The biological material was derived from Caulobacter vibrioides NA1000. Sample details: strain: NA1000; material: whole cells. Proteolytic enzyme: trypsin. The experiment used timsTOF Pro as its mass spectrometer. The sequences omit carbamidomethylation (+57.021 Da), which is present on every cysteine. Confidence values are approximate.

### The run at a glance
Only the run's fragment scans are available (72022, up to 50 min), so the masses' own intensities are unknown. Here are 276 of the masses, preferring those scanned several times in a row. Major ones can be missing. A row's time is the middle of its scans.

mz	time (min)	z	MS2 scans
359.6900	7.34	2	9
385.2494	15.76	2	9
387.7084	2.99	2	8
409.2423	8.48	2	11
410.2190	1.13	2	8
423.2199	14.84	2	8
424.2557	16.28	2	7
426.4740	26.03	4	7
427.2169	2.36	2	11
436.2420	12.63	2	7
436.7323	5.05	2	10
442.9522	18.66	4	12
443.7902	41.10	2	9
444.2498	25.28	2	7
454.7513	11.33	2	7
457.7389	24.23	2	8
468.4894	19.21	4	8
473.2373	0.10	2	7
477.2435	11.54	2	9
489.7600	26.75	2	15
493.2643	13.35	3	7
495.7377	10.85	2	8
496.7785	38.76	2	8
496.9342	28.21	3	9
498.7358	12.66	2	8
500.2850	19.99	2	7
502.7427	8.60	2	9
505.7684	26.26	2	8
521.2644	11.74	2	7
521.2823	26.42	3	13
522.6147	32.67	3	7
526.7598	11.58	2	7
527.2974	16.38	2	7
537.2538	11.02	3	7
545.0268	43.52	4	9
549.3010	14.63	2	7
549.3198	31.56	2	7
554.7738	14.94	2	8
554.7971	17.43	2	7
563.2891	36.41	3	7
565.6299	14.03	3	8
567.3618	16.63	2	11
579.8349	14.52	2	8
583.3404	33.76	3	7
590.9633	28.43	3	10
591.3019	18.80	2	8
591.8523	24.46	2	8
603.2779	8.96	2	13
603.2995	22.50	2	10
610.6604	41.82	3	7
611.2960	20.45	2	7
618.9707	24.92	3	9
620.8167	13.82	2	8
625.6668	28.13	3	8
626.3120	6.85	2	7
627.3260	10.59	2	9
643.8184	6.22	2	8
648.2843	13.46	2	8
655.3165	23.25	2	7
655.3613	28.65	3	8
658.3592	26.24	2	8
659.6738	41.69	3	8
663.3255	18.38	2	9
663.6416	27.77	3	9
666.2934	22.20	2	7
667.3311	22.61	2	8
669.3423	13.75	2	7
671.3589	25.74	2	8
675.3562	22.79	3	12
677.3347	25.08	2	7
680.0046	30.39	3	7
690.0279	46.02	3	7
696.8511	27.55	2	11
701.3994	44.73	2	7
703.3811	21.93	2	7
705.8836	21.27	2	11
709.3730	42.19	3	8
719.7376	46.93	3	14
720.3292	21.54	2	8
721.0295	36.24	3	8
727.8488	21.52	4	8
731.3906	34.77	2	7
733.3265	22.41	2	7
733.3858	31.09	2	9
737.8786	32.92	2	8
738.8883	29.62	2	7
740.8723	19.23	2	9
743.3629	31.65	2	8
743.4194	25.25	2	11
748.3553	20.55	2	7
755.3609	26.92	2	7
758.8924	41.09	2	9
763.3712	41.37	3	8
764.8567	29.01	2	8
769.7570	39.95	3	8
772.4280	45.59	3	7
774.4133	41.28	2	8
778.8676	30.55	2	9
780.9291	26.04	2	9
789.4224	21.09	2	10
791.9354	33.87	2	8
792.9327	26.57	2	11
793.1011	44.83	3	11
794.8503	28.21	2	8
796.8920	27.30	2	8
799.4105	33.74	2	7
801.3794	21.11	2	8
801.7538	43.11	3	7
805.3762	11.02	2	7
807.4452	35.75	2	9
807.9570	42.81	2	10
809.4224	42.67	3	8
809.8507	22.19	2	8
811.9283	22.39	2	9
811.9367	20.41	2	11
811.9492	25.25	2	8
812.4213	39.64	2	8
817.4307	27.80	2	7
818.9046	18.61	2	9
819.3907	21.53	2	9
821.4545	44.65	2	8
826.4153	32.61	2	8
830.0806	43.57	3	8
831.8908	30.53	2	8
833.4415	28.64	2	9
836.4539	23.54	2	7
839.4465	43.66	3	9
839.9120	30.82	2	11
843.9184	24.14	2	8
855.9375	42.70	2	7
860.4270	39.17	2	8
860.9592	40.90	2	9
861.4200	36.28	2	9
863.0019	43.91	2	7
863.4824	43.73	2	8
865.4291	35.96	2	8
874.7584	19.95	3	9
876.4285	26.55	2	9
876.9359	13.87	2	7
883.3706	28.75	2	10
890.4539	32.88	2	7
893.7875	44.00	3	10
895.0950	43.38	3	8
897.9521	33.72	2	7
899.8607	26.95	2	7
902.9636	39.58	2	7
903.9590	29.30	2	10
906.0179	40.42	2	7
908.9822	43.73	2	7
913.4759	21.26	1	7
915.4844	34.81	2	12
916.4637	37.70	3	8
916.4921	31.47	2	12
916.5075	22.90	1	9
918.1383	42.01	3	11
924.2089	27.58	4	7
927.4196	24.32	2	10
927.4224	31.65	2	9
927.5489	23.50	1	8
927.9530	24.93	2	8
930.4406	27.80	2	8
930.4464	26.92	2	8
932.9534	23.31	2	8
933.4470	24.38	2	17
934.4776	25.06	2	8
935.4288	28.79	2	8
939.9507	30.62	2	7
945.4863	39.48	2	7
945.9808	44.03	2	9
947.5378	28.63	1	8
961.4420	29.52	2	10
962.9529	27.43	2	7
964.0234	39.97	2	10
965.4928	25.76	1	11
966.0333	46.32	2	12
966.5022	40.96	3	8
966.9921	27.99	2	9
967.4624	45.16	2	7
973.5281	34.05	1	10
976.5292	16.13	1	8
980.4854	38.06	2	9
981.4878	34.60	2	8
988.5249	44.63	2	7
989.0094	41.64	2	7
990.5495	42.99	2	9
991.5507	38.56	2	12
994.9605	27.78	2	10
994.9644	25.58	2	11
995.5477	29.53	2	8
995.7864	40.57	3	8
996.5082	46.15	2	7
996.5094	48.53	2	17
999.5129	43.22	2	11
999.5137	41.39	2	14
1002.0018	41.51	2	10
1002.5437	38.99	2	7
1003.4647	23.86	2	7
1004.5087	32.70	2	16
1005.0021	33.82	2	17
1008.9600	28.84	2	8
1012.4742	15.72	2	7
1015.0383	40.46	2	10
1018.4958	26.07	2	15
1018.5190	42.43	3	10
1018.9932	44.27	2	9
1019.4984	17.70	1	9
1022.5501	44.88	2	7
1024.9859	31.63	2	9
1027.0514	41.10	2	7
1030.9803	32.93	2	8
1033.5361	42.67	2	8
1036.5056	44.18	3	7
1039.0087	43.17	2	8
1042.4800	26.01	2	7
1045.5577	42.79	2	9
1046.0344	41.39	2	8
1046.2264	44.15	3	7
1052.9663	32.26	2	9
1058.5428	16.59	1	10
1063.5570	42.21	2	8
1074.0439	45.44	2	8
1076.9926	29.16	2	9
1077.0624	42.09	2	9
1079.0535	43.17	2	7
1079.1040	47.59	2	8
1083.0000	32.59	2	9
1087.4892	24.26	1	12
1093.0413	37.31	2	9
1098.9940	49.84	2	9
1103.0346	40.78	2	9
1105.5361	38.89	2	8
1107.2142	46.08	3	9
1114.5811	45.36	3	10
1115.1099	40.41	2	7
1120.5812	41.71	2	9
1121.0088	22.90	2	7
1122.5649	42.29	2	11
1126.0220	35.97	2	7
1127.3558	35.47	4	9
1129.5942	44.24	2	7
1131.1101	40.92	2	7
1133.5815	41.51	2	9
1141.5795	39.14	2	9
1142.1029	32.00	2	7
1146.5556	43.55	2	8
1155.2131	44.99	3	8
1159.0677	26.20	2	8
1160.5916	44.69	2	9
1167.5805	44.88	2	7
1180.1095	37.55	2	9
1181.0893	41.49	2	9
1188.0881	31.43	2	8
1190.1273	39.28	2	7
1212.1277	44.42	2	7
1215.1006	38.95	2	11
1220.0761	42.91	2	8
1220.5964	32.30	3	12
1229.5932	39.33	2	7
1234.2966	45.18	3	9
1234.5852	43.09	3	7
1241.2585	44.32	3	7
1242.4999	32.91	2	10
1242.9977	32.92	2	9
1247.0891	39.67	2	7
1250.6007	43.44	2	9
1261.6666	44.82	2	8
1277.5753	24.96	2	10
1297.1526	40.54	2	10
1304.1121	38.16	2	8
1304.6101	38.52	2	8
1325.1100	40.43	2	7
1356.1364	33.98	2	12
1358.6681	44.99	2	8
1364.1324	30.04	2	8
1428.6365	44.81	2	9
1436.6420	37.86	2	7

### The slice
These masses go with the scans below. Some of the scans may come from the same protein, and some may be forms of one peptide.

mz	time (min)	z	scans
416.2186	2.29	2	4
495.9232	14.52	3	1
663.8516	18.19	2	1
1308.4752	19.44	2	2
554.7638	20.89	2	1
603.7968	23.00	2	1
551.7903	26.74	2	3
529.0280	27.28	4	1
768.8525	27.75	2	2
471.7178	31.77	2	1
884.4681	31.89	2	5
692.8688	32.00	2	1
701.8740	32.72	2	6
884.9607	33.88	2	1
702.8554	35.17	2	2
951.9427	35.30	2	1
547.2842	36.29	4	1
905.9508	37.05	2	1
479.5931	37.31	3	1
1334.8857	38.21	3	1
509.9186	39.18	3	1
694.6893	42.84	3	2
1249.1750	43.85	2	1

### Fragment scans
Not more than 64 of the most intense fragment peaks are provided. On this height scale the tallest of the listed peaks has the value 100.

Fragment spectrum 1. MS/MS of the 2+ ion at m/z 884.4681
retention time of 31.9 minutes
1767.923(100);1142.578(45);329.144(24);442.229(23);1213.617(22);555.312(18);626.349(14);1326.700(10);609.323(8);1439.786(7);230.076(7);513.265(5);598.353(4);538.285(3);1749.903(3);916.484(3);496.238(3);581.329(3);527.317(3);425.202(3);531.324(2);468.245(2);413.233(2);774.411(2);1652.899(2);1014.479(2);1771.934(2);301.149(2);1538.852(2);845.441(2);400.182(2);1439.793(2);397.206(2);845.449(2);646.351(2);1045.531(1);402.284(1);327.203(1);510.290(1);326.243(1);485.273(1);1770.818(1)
Interpreted peaks:
230.08 → b2
301.15 → a3
326.24 → int(VLL)
327.20 → int(NVL)
329.14 → b3
400.18 → int(EAAQ)
402.28 → y3
425.20 → b4-NH3
442.23 → b4
527.32 → a5
531.32 → y4
538.29 → b5-NH3
555.31 → b5
598.35 → a6
609.32 → b6-NH3
626.35 → b6
646.35 → y5
774.41 → y6
845.45 → y7
916.48 → y8
1045.53 → y9
1142.58 → y10
1213.62 → y11
1326.70 → y12
1439.79 → y13
1538.85 → y14
1652.90 → y15
1767.92 → precursor
Possible sequences:
- DNVLLAPEAAQDEVRK - firm

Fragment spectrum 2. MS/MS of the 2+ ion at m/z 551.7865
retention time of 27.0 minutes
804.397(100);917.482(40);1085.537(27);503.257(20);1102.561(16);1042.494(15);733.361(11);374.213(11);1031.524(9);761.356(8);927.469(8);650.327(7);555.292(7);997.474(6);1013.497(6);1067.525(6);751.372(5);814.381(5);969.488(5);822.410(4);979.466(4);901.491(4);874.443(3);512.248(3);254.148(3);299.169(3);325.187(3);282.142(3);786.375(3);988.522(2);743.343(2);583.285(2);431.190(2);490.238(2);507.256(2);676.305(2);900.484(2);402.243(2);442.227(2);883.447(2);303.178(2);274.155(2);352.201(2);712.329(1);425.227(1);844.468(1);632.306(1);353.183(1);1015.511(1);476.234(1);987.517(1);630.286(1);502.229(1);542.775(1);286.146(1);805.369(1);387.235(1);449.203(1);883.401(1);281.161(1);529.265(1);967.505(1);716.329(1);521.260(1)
Interpreted peaks:
281.16 → b3-H2O
282.14 → b3-NH3
299.17 → b3
303.18 → y2
352.20 → b4-H2O
353.18 → b4-NH3
374.21 → y3
431.19 → int(AT(-18.01)FE)
503.26 → y4
507.26 → y9-H2O²⁺
542.78 → precursor-H2O²⁺
583.29 → b6-NH3
650.33 → y5
712.33 → b7-NH3
716.33 → y6-NH3
733.36 → y6
804.40 → y7
917.48 → y8
1031.52 → y9
1102.56 → precursor
Possible sequences:
- ANLAT(-18.01)FEAQR - good

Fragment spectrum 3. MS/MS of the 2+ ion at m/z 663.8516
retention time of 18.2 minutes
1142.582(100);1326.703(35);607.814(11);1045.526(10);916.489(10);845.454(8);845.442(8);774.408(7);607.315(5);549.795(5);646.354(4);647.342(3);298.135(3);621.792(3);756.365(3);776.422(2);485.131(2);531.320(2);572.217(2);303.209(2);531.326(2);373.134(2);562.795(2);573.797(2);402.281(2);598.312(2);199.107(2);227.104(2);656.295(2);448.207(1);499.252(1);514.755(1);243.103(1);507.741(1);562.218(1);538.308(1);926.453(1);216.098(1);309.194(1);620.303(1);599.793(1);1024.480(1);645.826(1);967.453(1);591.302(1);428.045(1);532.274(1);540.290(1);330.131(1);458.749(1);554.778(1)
Relative to scan 1, this peptide measures about 441.23 Da lighter. The peaks in common include scan 1's y3, y4, y5, y6, y7, y8, y9 and y10.
Interpreted peaks:
199.11 → int(PE-CO)
227.10 → int(PE)
303.21 → y2
373.13 → int(QDE)
402.28 → y3
458.75 → y8²⁺
514.76 → y9-NH3²⁺
531.33 → y4
562.80 → y10-H2O²⁺
598.31 → y11-H2O²⁺
607.32 → y11²⁺
646.35 → y5
774.41 → y6
845.44 → y7
916.49 → y8
1024.48 → b10
1045.53 → y9
1142.58 → y10
1326.70 → precursor
Possible sequences:
- LAPEAAQDEVRK - firm

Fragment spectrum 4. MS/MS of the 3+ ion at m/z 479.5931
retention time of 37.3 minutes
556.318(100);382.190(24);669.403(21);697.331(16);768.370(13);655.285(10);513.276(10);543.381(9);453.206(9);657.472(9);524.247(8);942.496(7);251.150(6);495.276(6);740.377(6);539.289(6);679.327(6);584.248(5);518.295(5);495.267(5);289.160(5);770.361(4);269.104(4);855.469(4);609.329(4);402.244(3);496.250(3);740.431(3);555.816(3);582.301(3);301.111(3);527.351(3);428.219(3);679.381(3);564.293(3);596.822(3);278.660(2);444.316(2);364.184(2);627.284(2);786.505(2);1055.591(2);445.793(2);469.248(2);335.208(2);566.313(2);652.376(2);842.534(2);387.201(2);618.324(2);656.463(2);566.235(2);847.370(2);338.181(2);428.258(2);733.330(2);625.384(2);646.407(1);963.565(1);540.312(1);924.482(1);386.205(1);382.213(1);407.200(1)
Interpreted peaks:
251.15 → int(HI)
269.10 → int(MH)
278.66 → y5²⁺
289.16 → y2
335.21 → y6²⁺
338.18 → int(HIS)
364.18 → b3-H2O
382.19 → b3
402.24 → y3
453.21 → int(HISD)
495.28 → b4
539.29 → y5-NH3
556.32 → y5
564.29 → b5-H2O
582.30 → b5
596.82 → y11²⁺
652.38 → y6-NH3
669.40 → y6
679.33 → b6-H2O
697.33 → b6
740.38 → a7
740.43 → y7
768.37 → b7
855.47 → y8
924.48 → y9-H2O
942.50 → y9
1055.59 → y10
Possible sequences:
- LMHISDALAT(-18.01)LNR - good

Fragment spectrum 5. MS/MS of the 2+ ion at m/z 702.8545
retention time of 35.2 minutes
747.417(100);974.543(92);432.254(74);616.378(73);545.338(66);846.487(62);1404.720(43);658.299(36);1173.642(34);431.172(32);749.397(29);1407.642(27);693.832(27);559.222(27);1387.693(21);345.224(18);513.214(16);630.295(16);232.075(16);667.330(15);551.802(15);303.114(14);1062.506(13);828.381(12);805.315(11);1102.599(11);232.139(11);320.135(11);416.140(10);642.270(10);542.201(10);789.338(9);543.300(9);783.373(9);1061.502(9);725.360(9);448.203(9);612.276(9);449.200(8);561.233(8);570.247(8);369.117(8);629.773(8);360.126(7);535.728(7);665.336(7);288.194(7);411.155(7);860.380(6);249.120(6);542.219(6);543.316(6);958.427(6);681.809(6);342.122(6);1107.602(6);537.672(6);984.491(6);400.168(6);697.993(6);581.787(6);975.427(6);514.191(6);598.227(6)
Interpreted peaks:
232.08 → b2
232.14 → y2
303.11 → b3
345.22 → y3
431.17 → b4
432.25 → y4
542.20 → b5-NH3
543.30 → y10-NH3²⁺
545.34 → y5
551.80 → y10²⁺
559.22 → b5
616.38 → y6
658.30 → b6
667.33 → y12²⁺
747.42 → y7
789.34 → b7
846.49 → y8
860.38 → b8
974.54 → y9
1102.60 → y10
1173.64 → y11
Possible sequences:
- ACAQQVMALSIGR - firm

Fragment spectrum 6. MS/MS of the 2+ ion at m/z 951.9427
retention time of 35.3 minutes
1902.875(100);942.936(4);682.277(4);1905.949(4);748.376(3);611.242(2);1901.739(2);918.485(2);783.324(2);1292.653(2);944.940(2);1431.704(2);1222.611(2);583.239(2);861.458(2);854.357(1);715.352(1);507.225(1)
Interpreted peaks:
507.23 → y4
611.24 → b6
682.28 → b7
715.35 → y14²⁺
748.38 → y7
783.32 → b8
854.36 → b9
861.46 → y8
918.49 → y9
942.94 → precursor-H2O²⁺
1292.65 → y13
1902.88 → precursor
Possible sequences:
- ATGEDHATAMGIGALMNSR - firm

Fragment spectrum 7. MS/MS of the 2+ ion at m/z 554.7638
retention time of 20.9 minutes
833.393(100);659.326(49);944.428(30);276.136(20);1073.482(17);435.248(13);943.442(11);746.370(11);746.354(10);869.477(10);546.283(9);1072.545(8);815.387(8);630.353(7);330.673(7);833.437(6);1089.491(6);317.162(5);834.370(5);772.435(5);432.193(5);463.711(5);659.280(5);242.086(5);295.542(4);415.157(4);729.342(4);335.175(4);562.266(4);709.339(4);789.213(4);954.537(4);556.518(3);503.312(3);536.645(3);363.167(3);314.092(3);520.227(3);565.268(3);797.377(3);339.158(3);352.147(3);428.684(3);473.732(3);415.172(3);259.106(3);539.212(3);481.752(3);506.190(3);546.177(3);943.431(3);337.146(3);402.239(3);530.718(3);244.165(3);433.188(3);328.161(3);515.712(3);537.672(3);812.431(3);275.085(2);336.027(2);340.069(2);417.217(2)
Interpreted peaks:
259.11 → b2-NH3
276.14 → b2
335.18 → a3
363.17 → b3
402.24 → y4
432.19 → b4-H2O
562.27 → y5
659.33 → y6
729.34 → y7-NH3
746.35 → y7
815.39 → y8-H2O
833.39 → y8
943.44 → y9-H2O
944.43 → y9-NH3
Possible sequences:
- FQSSPCGGLR - firm

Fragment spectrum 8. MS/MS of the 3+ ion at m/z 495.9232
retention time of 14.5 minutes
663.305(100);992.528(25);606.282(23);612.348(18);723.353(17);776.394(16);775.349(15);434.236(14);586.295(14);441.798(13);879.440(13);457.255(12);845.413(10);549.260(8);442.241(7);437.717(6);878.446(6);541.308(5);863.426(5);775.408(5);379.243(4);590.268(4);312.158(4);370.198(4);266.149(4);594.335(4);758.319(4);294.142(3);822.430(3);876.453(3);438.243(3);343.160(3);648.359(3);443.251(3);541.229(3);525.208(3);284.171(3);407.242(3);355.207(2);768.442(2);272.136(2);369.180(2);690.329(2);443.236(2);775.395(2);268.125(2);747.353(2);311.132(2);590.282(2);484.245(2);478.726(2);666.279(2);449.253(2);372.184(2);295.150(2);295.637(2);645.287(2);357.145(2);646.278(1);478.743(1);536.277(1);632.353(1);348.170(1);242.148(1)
Interpreted peaks:
284.17 → y2
295.64 → b5²⁺
355.21 → y3
370.20 → b3-H2O
437.72 → b8²⁺
442.24 → y4
541.31 → y5
590.27 → b5
594.34 → y6-H2O
612.35 → y6
747.35 → a7
758.32 → b7-NH3
768.44 → y8
775.35 → b7
Possible sequences:
- HLHSDQGVAVSAHK - firm

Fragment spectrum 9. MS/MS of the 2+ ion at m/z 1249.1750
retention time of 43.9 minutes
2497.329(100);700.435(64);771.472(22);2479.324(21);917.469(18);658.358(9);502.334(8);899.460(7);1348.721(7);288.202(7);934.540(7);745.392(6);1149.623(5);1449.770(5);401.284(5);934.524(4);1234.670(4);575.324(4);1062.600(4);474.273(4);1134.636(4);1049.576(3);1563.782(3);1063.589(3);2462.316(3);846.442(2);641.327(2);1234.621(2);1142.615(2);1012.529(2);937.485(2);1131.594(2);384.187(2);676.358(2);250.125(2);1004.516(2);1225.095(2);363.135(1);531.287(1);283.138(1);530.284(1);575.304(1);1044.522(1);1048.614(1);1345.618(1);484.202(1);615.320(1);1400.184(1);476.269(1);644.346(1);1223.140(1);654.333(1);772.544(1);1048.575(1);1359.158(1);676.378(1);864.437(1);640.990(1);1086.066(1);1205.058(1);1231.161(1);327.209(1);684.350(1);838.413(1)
Interpreted peaks:
288.20 → y2
327.21 → b3
401.28 → y3
474.27 → b4
502.33 → y4
575.32 → b5
658.36 → b6-H2O
676.36 → b6
700.44 → y6
745.39 → b7-H2O
771.47 → y7
846.44 → b8-H2O
864.44 → b8
917.47 → b9-H2O
934.54 → y8
1012.53 → y19²⁺
1048.58 → b10
1062.60 → y9
1086.07 → y20²⁺
1131.59 → b11-H2O
1142.62 → y21²⁺
1149.62 → b11
1234.67 → y11
1348.72 → y12
1449.77 → y13
1563.78 → b15
2497.33 → precursor
Possible sequences:
- NVIFTTSTALTNTAQYAPTTLIR - firm

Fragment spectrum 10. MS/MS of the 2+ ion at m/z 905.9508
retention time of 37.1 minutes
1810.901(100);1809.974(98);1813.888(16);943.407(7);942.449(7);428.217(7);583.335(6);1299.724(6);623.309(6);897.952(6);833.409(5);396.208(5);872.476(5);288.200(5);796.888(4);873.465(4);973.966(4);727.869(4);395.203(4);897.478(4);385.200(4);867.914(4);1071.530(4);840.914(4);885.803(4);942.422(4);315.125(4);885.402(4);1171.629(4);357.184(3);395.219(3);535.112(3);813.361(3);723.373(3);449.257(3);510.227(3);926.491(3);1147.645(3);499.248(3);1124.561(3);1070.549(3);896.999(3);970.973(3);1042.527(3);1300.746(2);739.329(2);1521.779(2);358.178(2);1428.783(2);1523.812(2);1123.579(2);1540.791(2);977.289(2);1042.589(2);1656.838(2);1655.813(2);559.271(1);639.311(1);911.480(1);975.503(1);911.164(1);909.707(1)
Interpreted peaks:
395.20 → y3
428.22 → b4
510.23 → y4
623.31 → y5
723.37 → b7-H2O
727.87 → y13²⁺
885.40 → y7
926.49 → b9
942.42 → y8
Possible sequences:
- IDQAEALKGFDLDGYR - good

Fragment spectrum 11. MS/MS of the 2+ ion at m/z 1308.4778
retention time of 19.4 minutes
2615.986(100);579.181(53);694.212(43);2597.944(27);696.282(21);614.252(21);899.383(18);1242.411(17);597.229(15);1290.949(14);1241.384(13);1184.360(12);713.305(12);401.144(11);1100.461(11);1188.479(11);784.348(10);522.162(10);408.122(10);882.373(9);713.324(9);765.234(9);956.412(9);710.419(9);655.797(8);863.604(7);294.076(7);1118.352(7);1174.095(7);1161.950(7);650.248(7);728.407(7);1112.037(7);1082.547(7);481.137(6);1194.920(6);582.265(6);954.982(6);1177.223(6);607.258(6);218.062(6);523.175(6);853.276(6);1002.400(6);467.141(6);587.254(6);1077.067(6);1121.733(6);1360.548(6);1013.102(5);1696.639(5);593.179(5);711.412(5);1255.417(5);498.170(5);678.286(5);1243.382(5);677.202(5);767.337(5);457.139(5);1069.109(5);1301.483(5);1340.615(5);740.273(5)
Interpreted peaks:
294.08 → y2
401.14 → b4
408.12 → y4
522.16 → y6
579.18 → y7
597.23 → b7-NH3
614.25 → b7
694.21 → y8
696.28 → b8-NH3
713.32 → b8
765.23 → y9
767.34 → b9-NH3
784.35 → b9
882.37 → b10-NH3
899.38 → b10
956.41 → b11
1100.46 → b13
1184.36 → y13
1241.38 → y14
Possible sequences:
- NNGDGGVVADGGSSTSGGDCSADGGGGGCD - firm

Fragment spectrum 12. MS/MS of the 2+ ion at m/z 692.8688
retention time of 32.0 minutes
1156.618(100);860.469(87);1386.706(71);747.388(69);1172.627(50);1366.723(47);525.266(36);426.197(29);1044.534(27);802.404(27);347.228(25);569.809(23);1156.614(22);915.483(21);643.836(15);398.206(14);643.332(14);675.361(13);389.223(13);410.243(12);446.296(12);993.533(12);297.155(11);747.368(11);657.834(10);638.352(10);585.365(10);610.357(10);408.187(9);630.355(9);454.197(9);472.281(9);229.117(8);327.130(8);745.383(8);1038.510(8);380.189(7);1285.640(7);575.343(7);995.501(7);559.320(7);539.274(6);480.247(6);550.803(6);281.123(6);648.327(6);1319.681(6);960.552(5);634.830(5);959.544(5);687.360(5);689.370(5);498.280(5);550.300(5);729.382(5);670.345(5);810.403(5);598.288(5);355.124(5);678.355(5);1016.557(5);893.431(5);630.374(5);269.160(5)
Interpreted peaks:
229.12 → b2
297.16 → int(GT(-18.01)GV)
327.13 → int(EGT(-18.01)G)
347.23 → y3
398.21 → a5
408.19 → b5-H2O
426.20 → b5
446.30 → y4
525.27 → b6
550.30 → y11²⁺
550.80 → y11²⁺ 13C
569.81 → y12-H2O²⁺
575.34 → y5
610.36 → a7
634.83 → y13-NH3²⁺
638.35 → b7
643.33 → y13²⁺
643.84 → y13²⁺ 13C
729.38 → y7-H2O
747.39 → y7
810.40 → b9
860.47 → y8
959.54 → y9
960.55 → y9 13C
1016.56 → y10
1038.51 → b11
1156.62 → y12
1285.64 → y13
Possible sequences:
- VEGT(-18.01)GVLGDEVTVK - good

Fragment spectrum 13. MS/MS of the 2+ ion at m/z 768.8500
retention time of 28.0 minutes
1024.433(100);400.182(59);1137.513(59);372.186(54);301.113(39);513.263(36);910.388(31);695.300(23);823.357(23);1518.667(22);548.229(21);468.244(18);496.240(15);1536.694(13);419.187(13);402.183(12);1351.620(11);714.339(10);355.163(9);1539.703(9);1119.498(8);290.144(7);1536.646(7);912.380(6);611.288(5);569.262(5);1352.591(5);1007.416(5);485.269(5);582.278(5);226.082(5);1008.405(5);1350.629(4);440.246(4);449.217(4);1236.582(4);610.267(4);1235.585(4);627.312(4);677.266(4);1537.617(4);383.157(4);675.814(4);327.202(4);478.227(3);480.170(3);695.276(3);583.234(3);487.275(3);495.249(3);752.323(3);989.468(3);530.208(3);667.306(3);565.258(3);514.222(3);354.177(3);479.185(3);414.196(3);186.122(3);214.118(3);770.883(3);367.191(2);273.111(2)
Interpreted peaks:
186.12 → int(NV-CO)
214.12 → int(NV)
290.14 → y2
301.11 → b3
327.20 → int(NVI)
372.19 → a4
383.16 → b4-NH3
400.18 → b4
419.19 → y3
485.27 → a5
495.25 → b5-H2O
496.24 → b5-NH3
513.26 → b5
548.23 → y4
569.26 → y9²⁺
627.31 → b6
667.31 → y11-NH3²⁺
675.81 → y11²⁺
695.30 → y5
714.34 → b7
823.36 → y6
910.39 → y7
989.47 → b9
1024.43 → y8
1119.50 → y9-H2O
1137.51 → y9
1236.58 → y10
1350.63 → y11
1536.69 → precursor
Possible sequences:
- GENVINSQFEEDR - firm

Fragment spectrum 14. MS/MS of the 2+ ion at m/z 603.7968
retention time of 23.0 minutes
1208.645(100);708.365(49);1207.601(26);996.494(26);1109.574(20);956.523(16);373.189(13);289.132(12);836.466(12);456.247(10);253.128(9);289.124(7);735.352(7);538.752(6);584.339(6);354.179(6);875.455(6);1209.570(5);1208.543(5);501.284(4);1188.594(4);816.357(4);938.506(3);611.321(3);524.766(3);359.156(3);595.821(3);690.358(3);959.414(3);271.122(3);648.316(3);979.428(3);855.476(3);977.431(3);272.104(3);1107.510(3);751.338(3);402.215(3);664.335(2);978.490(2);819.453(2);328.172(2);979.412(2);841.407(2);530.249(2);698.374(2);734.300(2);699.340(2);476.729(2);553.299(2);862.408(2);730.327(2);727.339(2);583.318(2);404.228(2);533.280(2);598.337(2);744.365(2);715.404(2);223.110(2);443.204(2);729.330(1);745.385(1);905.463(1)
Interpreted peaks:
359.16 → b4
648.32 → y6
735.35 → y7
905.46 → y9
1107.51 → y11
Possible sequences:
- VSDGISSEDIGK - good

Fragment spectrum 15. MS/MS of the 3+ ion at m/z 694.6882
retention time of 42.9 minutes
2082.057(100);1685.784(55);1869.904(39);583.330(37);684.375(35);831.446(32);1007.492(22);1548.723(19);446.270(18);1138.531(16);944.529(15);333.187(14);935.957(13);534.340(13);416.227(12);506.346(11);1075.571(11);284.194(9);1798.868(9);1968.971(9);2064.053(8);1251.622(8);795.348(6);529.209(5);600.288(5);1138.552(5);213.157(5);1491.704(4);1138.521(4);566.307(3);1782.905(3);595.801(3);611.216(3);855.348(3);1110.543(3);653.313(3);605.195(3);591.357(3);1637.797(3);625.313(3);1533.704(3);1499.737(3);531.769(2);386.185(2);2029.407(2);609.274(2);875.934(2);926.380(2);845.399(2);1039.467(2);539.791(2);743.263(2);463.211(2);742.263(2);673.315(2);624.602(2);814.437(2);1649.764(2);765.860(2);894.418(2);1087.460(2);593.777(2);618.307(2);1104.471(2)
Interpreted peaks:
213.16 → b2
284.19 → b3
333.19 → y3
416.23 → y7²⁺
446.27 → y4
506.35 → a5
534.34 → b5
566.31 → y5-NH3
583.33 → y5
591.36 → b6
595.80 → y10²⁺
653.31 → y11²⁺
684.38 → y6
765.86 → y13-H2O²⁺
831.45 → y7
944.53 → y8
1007.49 → b9
1075.57 → y9
1110.54 → a10
1138.53 → b10
1251.62 → b11
1491.70 → y12
1499.74 → b13
1548.72 → y13
1685.78 → y14
1798.87 → y15
1869.90 → y16
1968.97 → y17
2082.06 → precursor
Possible sequences:
- LVALHGWDDMIFTHISAR - firm

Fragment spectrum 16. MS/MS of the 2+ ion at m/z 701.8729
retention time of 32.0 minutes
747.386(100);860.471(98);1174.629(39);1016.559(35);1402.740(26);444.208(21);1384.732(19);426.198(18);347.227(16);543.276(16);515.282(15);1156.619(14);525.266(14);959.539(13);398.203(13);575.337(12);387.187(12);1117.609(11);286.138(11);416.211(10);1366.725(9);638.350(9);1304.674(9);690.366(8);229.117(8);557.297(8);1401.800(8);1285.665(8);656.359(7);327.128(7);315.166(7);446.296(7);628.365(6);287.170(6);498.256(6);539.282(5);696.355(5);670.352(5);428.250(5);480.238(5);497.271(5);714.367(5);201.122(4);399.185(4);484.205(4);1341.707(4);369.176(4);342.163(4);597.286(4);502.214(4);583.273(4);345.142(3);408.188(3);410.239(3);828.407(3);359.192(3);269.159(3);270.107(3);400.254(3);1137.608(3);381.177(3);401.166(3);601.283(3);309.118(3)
Relative to scan 12, this peptide measures about 18.01 Da heavier. The peaks in common include scan 12's b2, y3, y4, y5, y7, y8, y9 and y10. Shifted by that mass: scan 12's b5 to 444.21, b6 to 543.28, b7 to 656.36, b9 to 828.41, y12 to 1174.63.
Interpreted peaks:
201.12 → a2
229.12 → b2
286.14 → b3
315.17 → int(GTGV)
345.14 → int(EGTG)
347.23 → y3
359.19 → a4
369.18 → b4-H2O
387.19 → b4
401.17 → int(GDEV)
416.21 → a5
426.20 → b5-H2O
444.21 → b5
446.30 → y4
515.28 → a6
525.27 → b6-H2O
543.28 → b6
575.34 → y5
628.37 → a7
638.35 → b7-H2O
656.36 → b7
690.37 → y6
747.39 → y7
828.41 → b9
860.47 → y8
959.54 → y9
1016.56 → y10
1117.61 → y11
1156.62 → y12-H2O
1174.63 → y12
1285.67 → y13-H2O
1402.74 → precursor
Possible sequences:
- VEGTGVLGDEVTVK - firm

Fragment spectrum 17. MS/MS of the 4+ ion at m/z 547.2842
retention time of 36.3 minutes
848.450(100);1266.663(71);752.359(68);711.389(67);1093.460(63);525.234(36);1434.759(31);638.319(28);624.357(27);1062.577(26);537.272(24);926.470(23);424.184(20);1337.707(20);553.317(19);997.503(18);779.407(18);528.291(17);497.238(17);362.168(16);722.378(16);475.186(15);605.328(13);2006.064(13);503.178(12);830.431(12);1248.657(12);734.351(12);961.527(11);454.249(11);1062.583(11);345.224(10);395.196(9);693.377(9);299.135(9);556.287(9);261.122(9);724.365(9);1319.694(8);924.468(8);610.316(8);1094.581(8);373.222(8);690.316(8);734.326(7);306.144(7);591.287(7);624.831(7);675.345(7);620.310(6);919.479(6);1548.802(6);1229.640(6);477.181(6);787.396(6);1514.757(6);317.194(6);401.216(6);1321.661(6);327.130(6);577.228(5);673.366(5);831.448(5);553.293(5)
Interpreted peaks:
261.12 → int(PY)
306.14 → int(GFT)
317.19 → y3
362.17 → b3
424.18 → int(PYY)
454.25 → y4
497.24 → a4
525.23 → b4
537.27 → int(PYYI)
553.32 → y5
605.33 → y11²⁺
620.31 → b5-H2O
624.36 → y6
624.83 → y12-H2O²⁺
638.32 → b5
693.38 → y7-H2O
711.39 → y7
724.37 → a6
734.35 → b6-H2O
752.36 → b6
830.43 → y8-H2O
831.45 → y16²⁺
848.45 → y8
926.47 → b17-H2O²⁺
961.53 → y9
997.50 → b19-H2O²⁺
1062.58 → y10
1248.66 → y12-H2O
1266.66 → y12
1319.69 → y13-H2O
1321.66 → b12-NH3
1337.71 → y13
1434.76 → y14
1548.80 → y15
Possible sequences:
- TPYYINPAGFTIHSAVHAAR - firm

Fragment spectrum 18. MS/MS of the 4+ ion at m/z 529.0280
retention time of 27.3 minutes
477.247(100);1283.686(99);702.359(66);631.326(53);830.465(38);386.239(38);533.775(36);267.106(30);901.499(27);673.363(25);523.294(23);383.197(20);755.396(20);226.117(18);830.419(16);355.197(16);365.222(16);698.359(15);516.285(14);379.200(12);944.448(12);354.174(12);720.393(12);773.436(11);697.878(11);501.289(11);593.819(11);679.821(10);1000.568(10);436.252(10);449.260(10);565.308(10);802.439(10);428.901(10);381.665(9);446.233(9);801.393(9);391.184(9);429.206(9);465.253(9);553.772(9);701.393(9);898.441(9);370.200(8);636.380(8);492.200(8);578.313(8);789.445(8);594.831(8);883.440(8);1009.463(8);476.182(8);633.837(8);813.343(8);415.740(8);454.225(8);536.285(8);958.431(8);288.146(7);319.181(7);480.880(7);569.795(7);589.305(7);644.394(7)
Interpreted peaks:
226.12 → int(QP)
267.11 → b2
354.17 → int(PGAQ)
386.24 → y4
415.74 → y8²⁺
436.25 → int(PLPGA)
477.25 → b4
523.29 → y5
565.31 → y11²⁺
593.82 → y12²⁺
631.33 → b6
633.84 → y13-NH3²⁺
636.38 → y6
702.36 → b7
773.44 → y7
830.42 → b8
830.47 → y8
901.50 → y9
1000.57 → y10
1283.69 → y13
Possible sequences:
- HEPLPGAQPGEVAGHLHPAAK - firm

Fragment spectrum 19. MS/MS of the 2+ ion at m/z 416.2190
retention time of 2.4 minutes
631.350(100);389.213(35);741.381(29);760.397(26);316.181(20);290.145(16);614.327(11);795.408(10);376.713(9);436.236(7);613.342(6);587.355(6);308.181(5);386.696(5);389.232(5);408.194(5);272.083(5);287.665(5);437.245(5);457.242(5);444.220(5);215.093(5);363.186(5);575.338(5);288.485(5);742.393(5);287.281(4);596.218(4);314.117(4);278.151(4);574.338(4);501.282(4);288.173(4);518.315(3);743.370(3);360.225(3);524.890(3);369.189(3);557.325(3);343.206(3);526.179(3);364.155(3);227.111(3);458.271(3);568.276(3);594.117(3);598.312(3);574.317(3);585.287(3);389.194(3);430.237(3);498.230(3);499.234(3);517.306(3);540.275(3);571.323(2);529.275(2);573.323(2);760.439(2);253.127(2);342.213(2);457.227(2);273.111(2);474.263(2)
Interpreted peaks:
287.67 → y5²⁺
290.15 → y2
316.18 → y6²⁺
342.21 → int(GGKV)
389.21 → y3
517.31 → y4
574.34 → y5
613.34 → y6-H2O
614.33 → y6-NH3
631.35 → y6
742.39 → y7-H2O
743.37 → y7-NH3
760.40 → y7
Possible sequences:
- AEGGKVDR - firm

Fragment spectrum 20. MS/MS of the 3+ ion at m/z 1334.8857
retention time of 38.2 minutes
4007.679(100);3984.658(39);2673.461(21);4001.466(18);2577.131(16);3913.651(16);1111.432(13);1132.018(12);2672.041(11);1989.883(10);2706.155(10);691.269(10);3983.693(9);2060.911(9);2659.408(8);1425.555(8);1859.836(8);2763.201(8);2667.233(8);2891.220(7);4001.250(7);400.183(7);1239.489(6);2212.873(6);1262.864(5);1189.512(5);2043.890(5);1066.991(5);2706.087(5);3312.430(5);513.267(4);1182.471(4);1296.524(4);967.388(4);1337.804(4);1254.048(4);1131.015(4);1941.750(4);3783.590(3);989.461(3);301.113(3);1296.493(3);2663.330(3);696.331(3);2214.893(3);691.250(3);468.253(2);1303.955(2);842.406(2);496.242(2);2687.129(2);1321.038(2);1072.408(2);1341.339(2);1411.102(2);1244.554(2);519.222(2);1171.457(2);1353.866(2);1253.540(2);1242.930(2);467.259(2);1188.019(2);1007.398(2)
Interpreted peaks:
301.11 → b3
400.18 → b4
496.24 → b5-NH3
513.27 → b5
519.22 → y4
691.27 → y6
696.33 → b7-H2O
842.41 → b8
967.39 → y8
989.46 → b9
1111.43 → y10
1171.46 → y23²⁺
1182.47 → y11
1188.02 → b22²⁺
1239.49 → y12
1244.55 → b23-H2O²⁺
1253.54 → b23²⁺
1254.05 → b23²⁺ 13C
1296.52 → y13
1425.56 → y14
1941.75 → y19
1989.88 → b18
2043.89 → b19-NH3
2060.91 → b19
2212.87 → y22
2577.13 → b24
2706.16 → b25
2763.20 → b26
2891.22 → b28
3783.59 → b36
Possible sequences:
- GENVINSQFEEDRAAEAEAAQDMAEGGAGSFEGDHYEA isolated at M+1 - tentative
- GENVINSQFEEDRAAEAEAAQ(+0.98)DMAEGGAGSFEGDHYEA - tentative

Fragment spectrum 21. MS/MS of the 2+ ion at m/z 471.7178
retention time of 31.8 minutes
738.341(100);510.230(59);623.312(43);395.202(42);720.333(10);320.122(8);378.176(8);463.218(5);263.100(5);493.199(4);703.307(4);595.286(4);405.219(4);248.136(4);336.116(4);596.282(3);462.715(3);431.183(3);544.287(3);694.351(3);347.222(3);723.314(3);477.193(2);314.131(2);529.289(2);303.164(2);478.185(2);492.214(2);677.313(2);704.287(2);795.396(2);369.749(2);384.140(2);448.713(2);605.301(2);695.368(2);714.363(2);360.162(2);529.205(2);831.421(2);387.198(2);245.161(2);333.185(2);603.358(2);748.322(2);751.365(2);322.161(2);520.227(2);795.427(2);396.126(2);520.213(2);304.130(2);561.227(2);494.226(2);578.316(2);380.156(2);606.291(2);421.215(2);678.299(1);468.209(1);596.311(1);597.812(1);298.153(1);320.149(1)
Relative to scan 10, this peptide measures about 868.47 Da lighter. The peaks in common include scan 10's y3, y4 and y5.
Interpreted peaks:
263.10 → int(FD)
320.12 → b3
336.12 → int(DGY)
378.18 → y3-NH3
395.20 → y3
462.72 → precursor-H2O²⁺
492.21 → y4-H2O
493.20 → y4-NH3
510.23 → y4
605.30 → y5-H2O
606.29 → y5-NH3
623.31 → y5
720.33 → y6-H2O
738.34 → y6
Possible sequences:
- GFDLDGYR - good

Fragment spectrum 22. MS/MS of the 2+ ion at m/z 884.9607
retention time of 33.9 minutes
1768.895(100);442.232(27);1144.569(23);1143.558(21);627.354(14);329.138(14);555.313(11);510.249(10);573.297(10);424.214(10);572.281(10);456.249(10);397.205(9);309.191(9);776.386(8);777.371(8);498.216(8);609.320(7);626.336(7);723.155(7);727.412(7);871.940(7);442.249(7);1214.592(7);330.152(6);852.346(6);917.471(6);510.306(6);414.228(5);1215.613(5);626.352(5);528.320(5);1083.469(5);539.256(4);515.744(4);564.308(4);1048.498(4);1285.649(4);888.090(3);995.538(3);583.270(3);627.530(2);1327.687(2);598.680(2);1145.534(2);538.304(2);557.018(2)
Interpreted peaks:
424.21 → b4-H2O
442.23 → b4
498.22 → int(PEAAQ(+0.98))
555.31 → b5
572.28 → y10²⁺
609.32 → b6-NH3
626.35 → b6
917.47 → y8
1143.56 → y10
1144.57 → y10 13C
1214.59 → y11
1327.69 → y12
Possible sequences:
- DNVLLAPEAAQ(+0.98)DEVRK - tentative
- DNVLLAPEAAQDEVR(+0.98)K - speculative

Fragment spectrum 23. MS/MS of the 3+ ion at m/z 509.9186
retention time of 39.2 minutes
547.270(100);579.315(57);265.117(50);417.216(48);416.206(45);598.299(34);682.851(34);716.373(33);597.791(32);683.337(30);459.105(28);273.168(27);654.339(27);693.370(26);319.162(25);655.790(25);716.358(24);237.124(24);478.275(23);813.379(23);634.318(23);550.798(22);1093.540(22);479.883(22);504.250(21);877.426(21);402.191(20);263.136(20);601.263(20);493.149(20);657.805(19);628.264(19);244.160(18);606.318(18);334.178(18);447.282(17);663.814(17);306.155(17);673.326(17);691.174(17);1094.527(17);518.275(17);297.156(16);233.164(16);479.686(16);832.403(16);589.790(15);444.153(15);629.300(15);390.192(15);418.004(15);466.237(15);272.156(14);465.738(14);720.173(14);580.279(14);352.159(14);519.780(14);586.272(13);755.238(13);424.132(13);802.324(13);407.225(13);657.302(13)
Interpreted peaks:
319.16 → y3
334.18 → b3
416.21 → y7²⁺
417.22 → b4-H2O
465.74 → y8²⁺
466.24 → y8²⁺ 13C
504.25 → precursor-NH3³⁺
547.27 → y9²⁺
579.32 → y5
580.28 → b5-H2O
597.79 → y10²⁺
598.30 → b5
654.34 → y11²⁺
682.85 → y12²⁺
716.37 → y6
813.38 → y7-H2O
1093.54 → y9
Possible sequences:
- YGLTYVDHFLDGK - firm

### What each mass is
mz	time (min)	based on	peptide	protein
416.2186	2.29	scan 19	AEGGKVDR	rplI
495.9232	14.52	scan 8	HLHSDQGVAVSAHK	CC_1201
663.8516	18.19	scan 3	LAPEAAQDEVRK	CC_1201
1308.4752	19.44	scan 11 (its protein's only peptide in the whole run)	NNGDGGVVADGGSSTSGGDCSADGGGGGCD	Glycine zipper-like domain-containing protein (A0A0H3CDJ8) (rests on one peptide)
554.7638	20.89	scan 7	FQSSPCGGLR	DNA ligase-associated metallophosphoesterase (A0A0H3CB61)
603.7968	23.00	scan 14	VSDGISSEDIGK	TonB-dependent receptor (A0A0H3C423)
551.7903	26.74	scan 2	ANLAT(-18.01)FEAQR	rplI
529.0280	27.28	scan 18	HEPLPGAQPGEVAGHLHPAAK	DNA ligase-associated metallophosphoesterase (A0A0H3CB61)
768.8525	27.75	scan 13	GENVINSQFEEDR	rplI
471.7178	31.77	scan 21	GFDLDGYR	CCNA_03496
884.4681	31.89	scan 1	DNVLLAPEAAQDEVRK	CC_1201
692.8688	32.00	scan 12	VEGT(-18.01)GVLGDEVTVK	rplI
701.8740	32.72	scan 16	VEGTGVLGDEVTVK	rplI
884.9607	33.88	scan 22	DNVLLAPEAAQ(+0.98)DEVRK (only a guess)	CC_1201, if the peptide is right
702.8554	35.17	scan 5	ACAQQVMALSIGR	CC_1201
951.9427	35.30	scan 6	ATGEDHATAMGIGALMNSR	Cation/H+ exchanger transmembrane domain-containing protein (Q9A864)
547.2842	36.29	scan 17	TPYYINPAGFTIHSAVHAAR	CC_1201
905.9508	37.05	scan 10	IDQAEALKGFDLDGYR	CCNA_03496
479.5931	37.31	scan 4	LMHISDALAT(-18.01)LNR	CCNA_03496
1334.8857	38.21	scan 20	GENVINSQFEEDRAAEAEAAQDMAEGGAGSFEGDHYEA isolated at M+1 (modification uncertain)	rplI
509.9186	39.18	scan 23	YGLTYVDHFLDGK	TonB-dependent receptor (A0A0H3C423)
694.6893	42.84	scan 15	LVALHGWDDMIFTHISAR	CC_1201
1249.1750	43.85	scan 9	NVIFTTSTALTNTAQYAPTTLIR	TonB-dependent receptor (A0A0H3C423)

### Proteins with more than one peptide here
- Scans 1, 3, 5, 8, 15 and 17: 6 peptides of Putative aldolase class 2 protein CC_1201 (CC_1201, Q9A8Z4). These scans cover residues 32-49, 87-106, 114-127 and 199-227 of its 257 residues. Scan 22 may belong here too.
- Scans 2, 12, 13, 16, 19 and 20: 5 peptides of Large ribosomal subunit protein bL9 (rplI, B8GVN4). These scans cover residues 9-22, 42-51, 104-111 and 157-194 of its 194 residues.
- Scans 4, 10 and 21: 3 peptides of UPF0246 protein CCNA_03496 (CCNA_03496, B8H5B6). These scans cover residues 49-61 and 222-237 of its 255 residues.
- Scans 7 and 18: 2 peptides of DNA ligase-associated metallophosphoesterase (CCNA_02122, A0A0H3CB61). These scans cover residues 4-13 and 147-167 of its 235 residues.
- Scans 9, 14 and 23: 3 peptides of TonB-dependent receptor (CCNA_00573, A0A0H3C423). These scans cover residues 102-113, 236-248 and 428-450 of its 923 residues.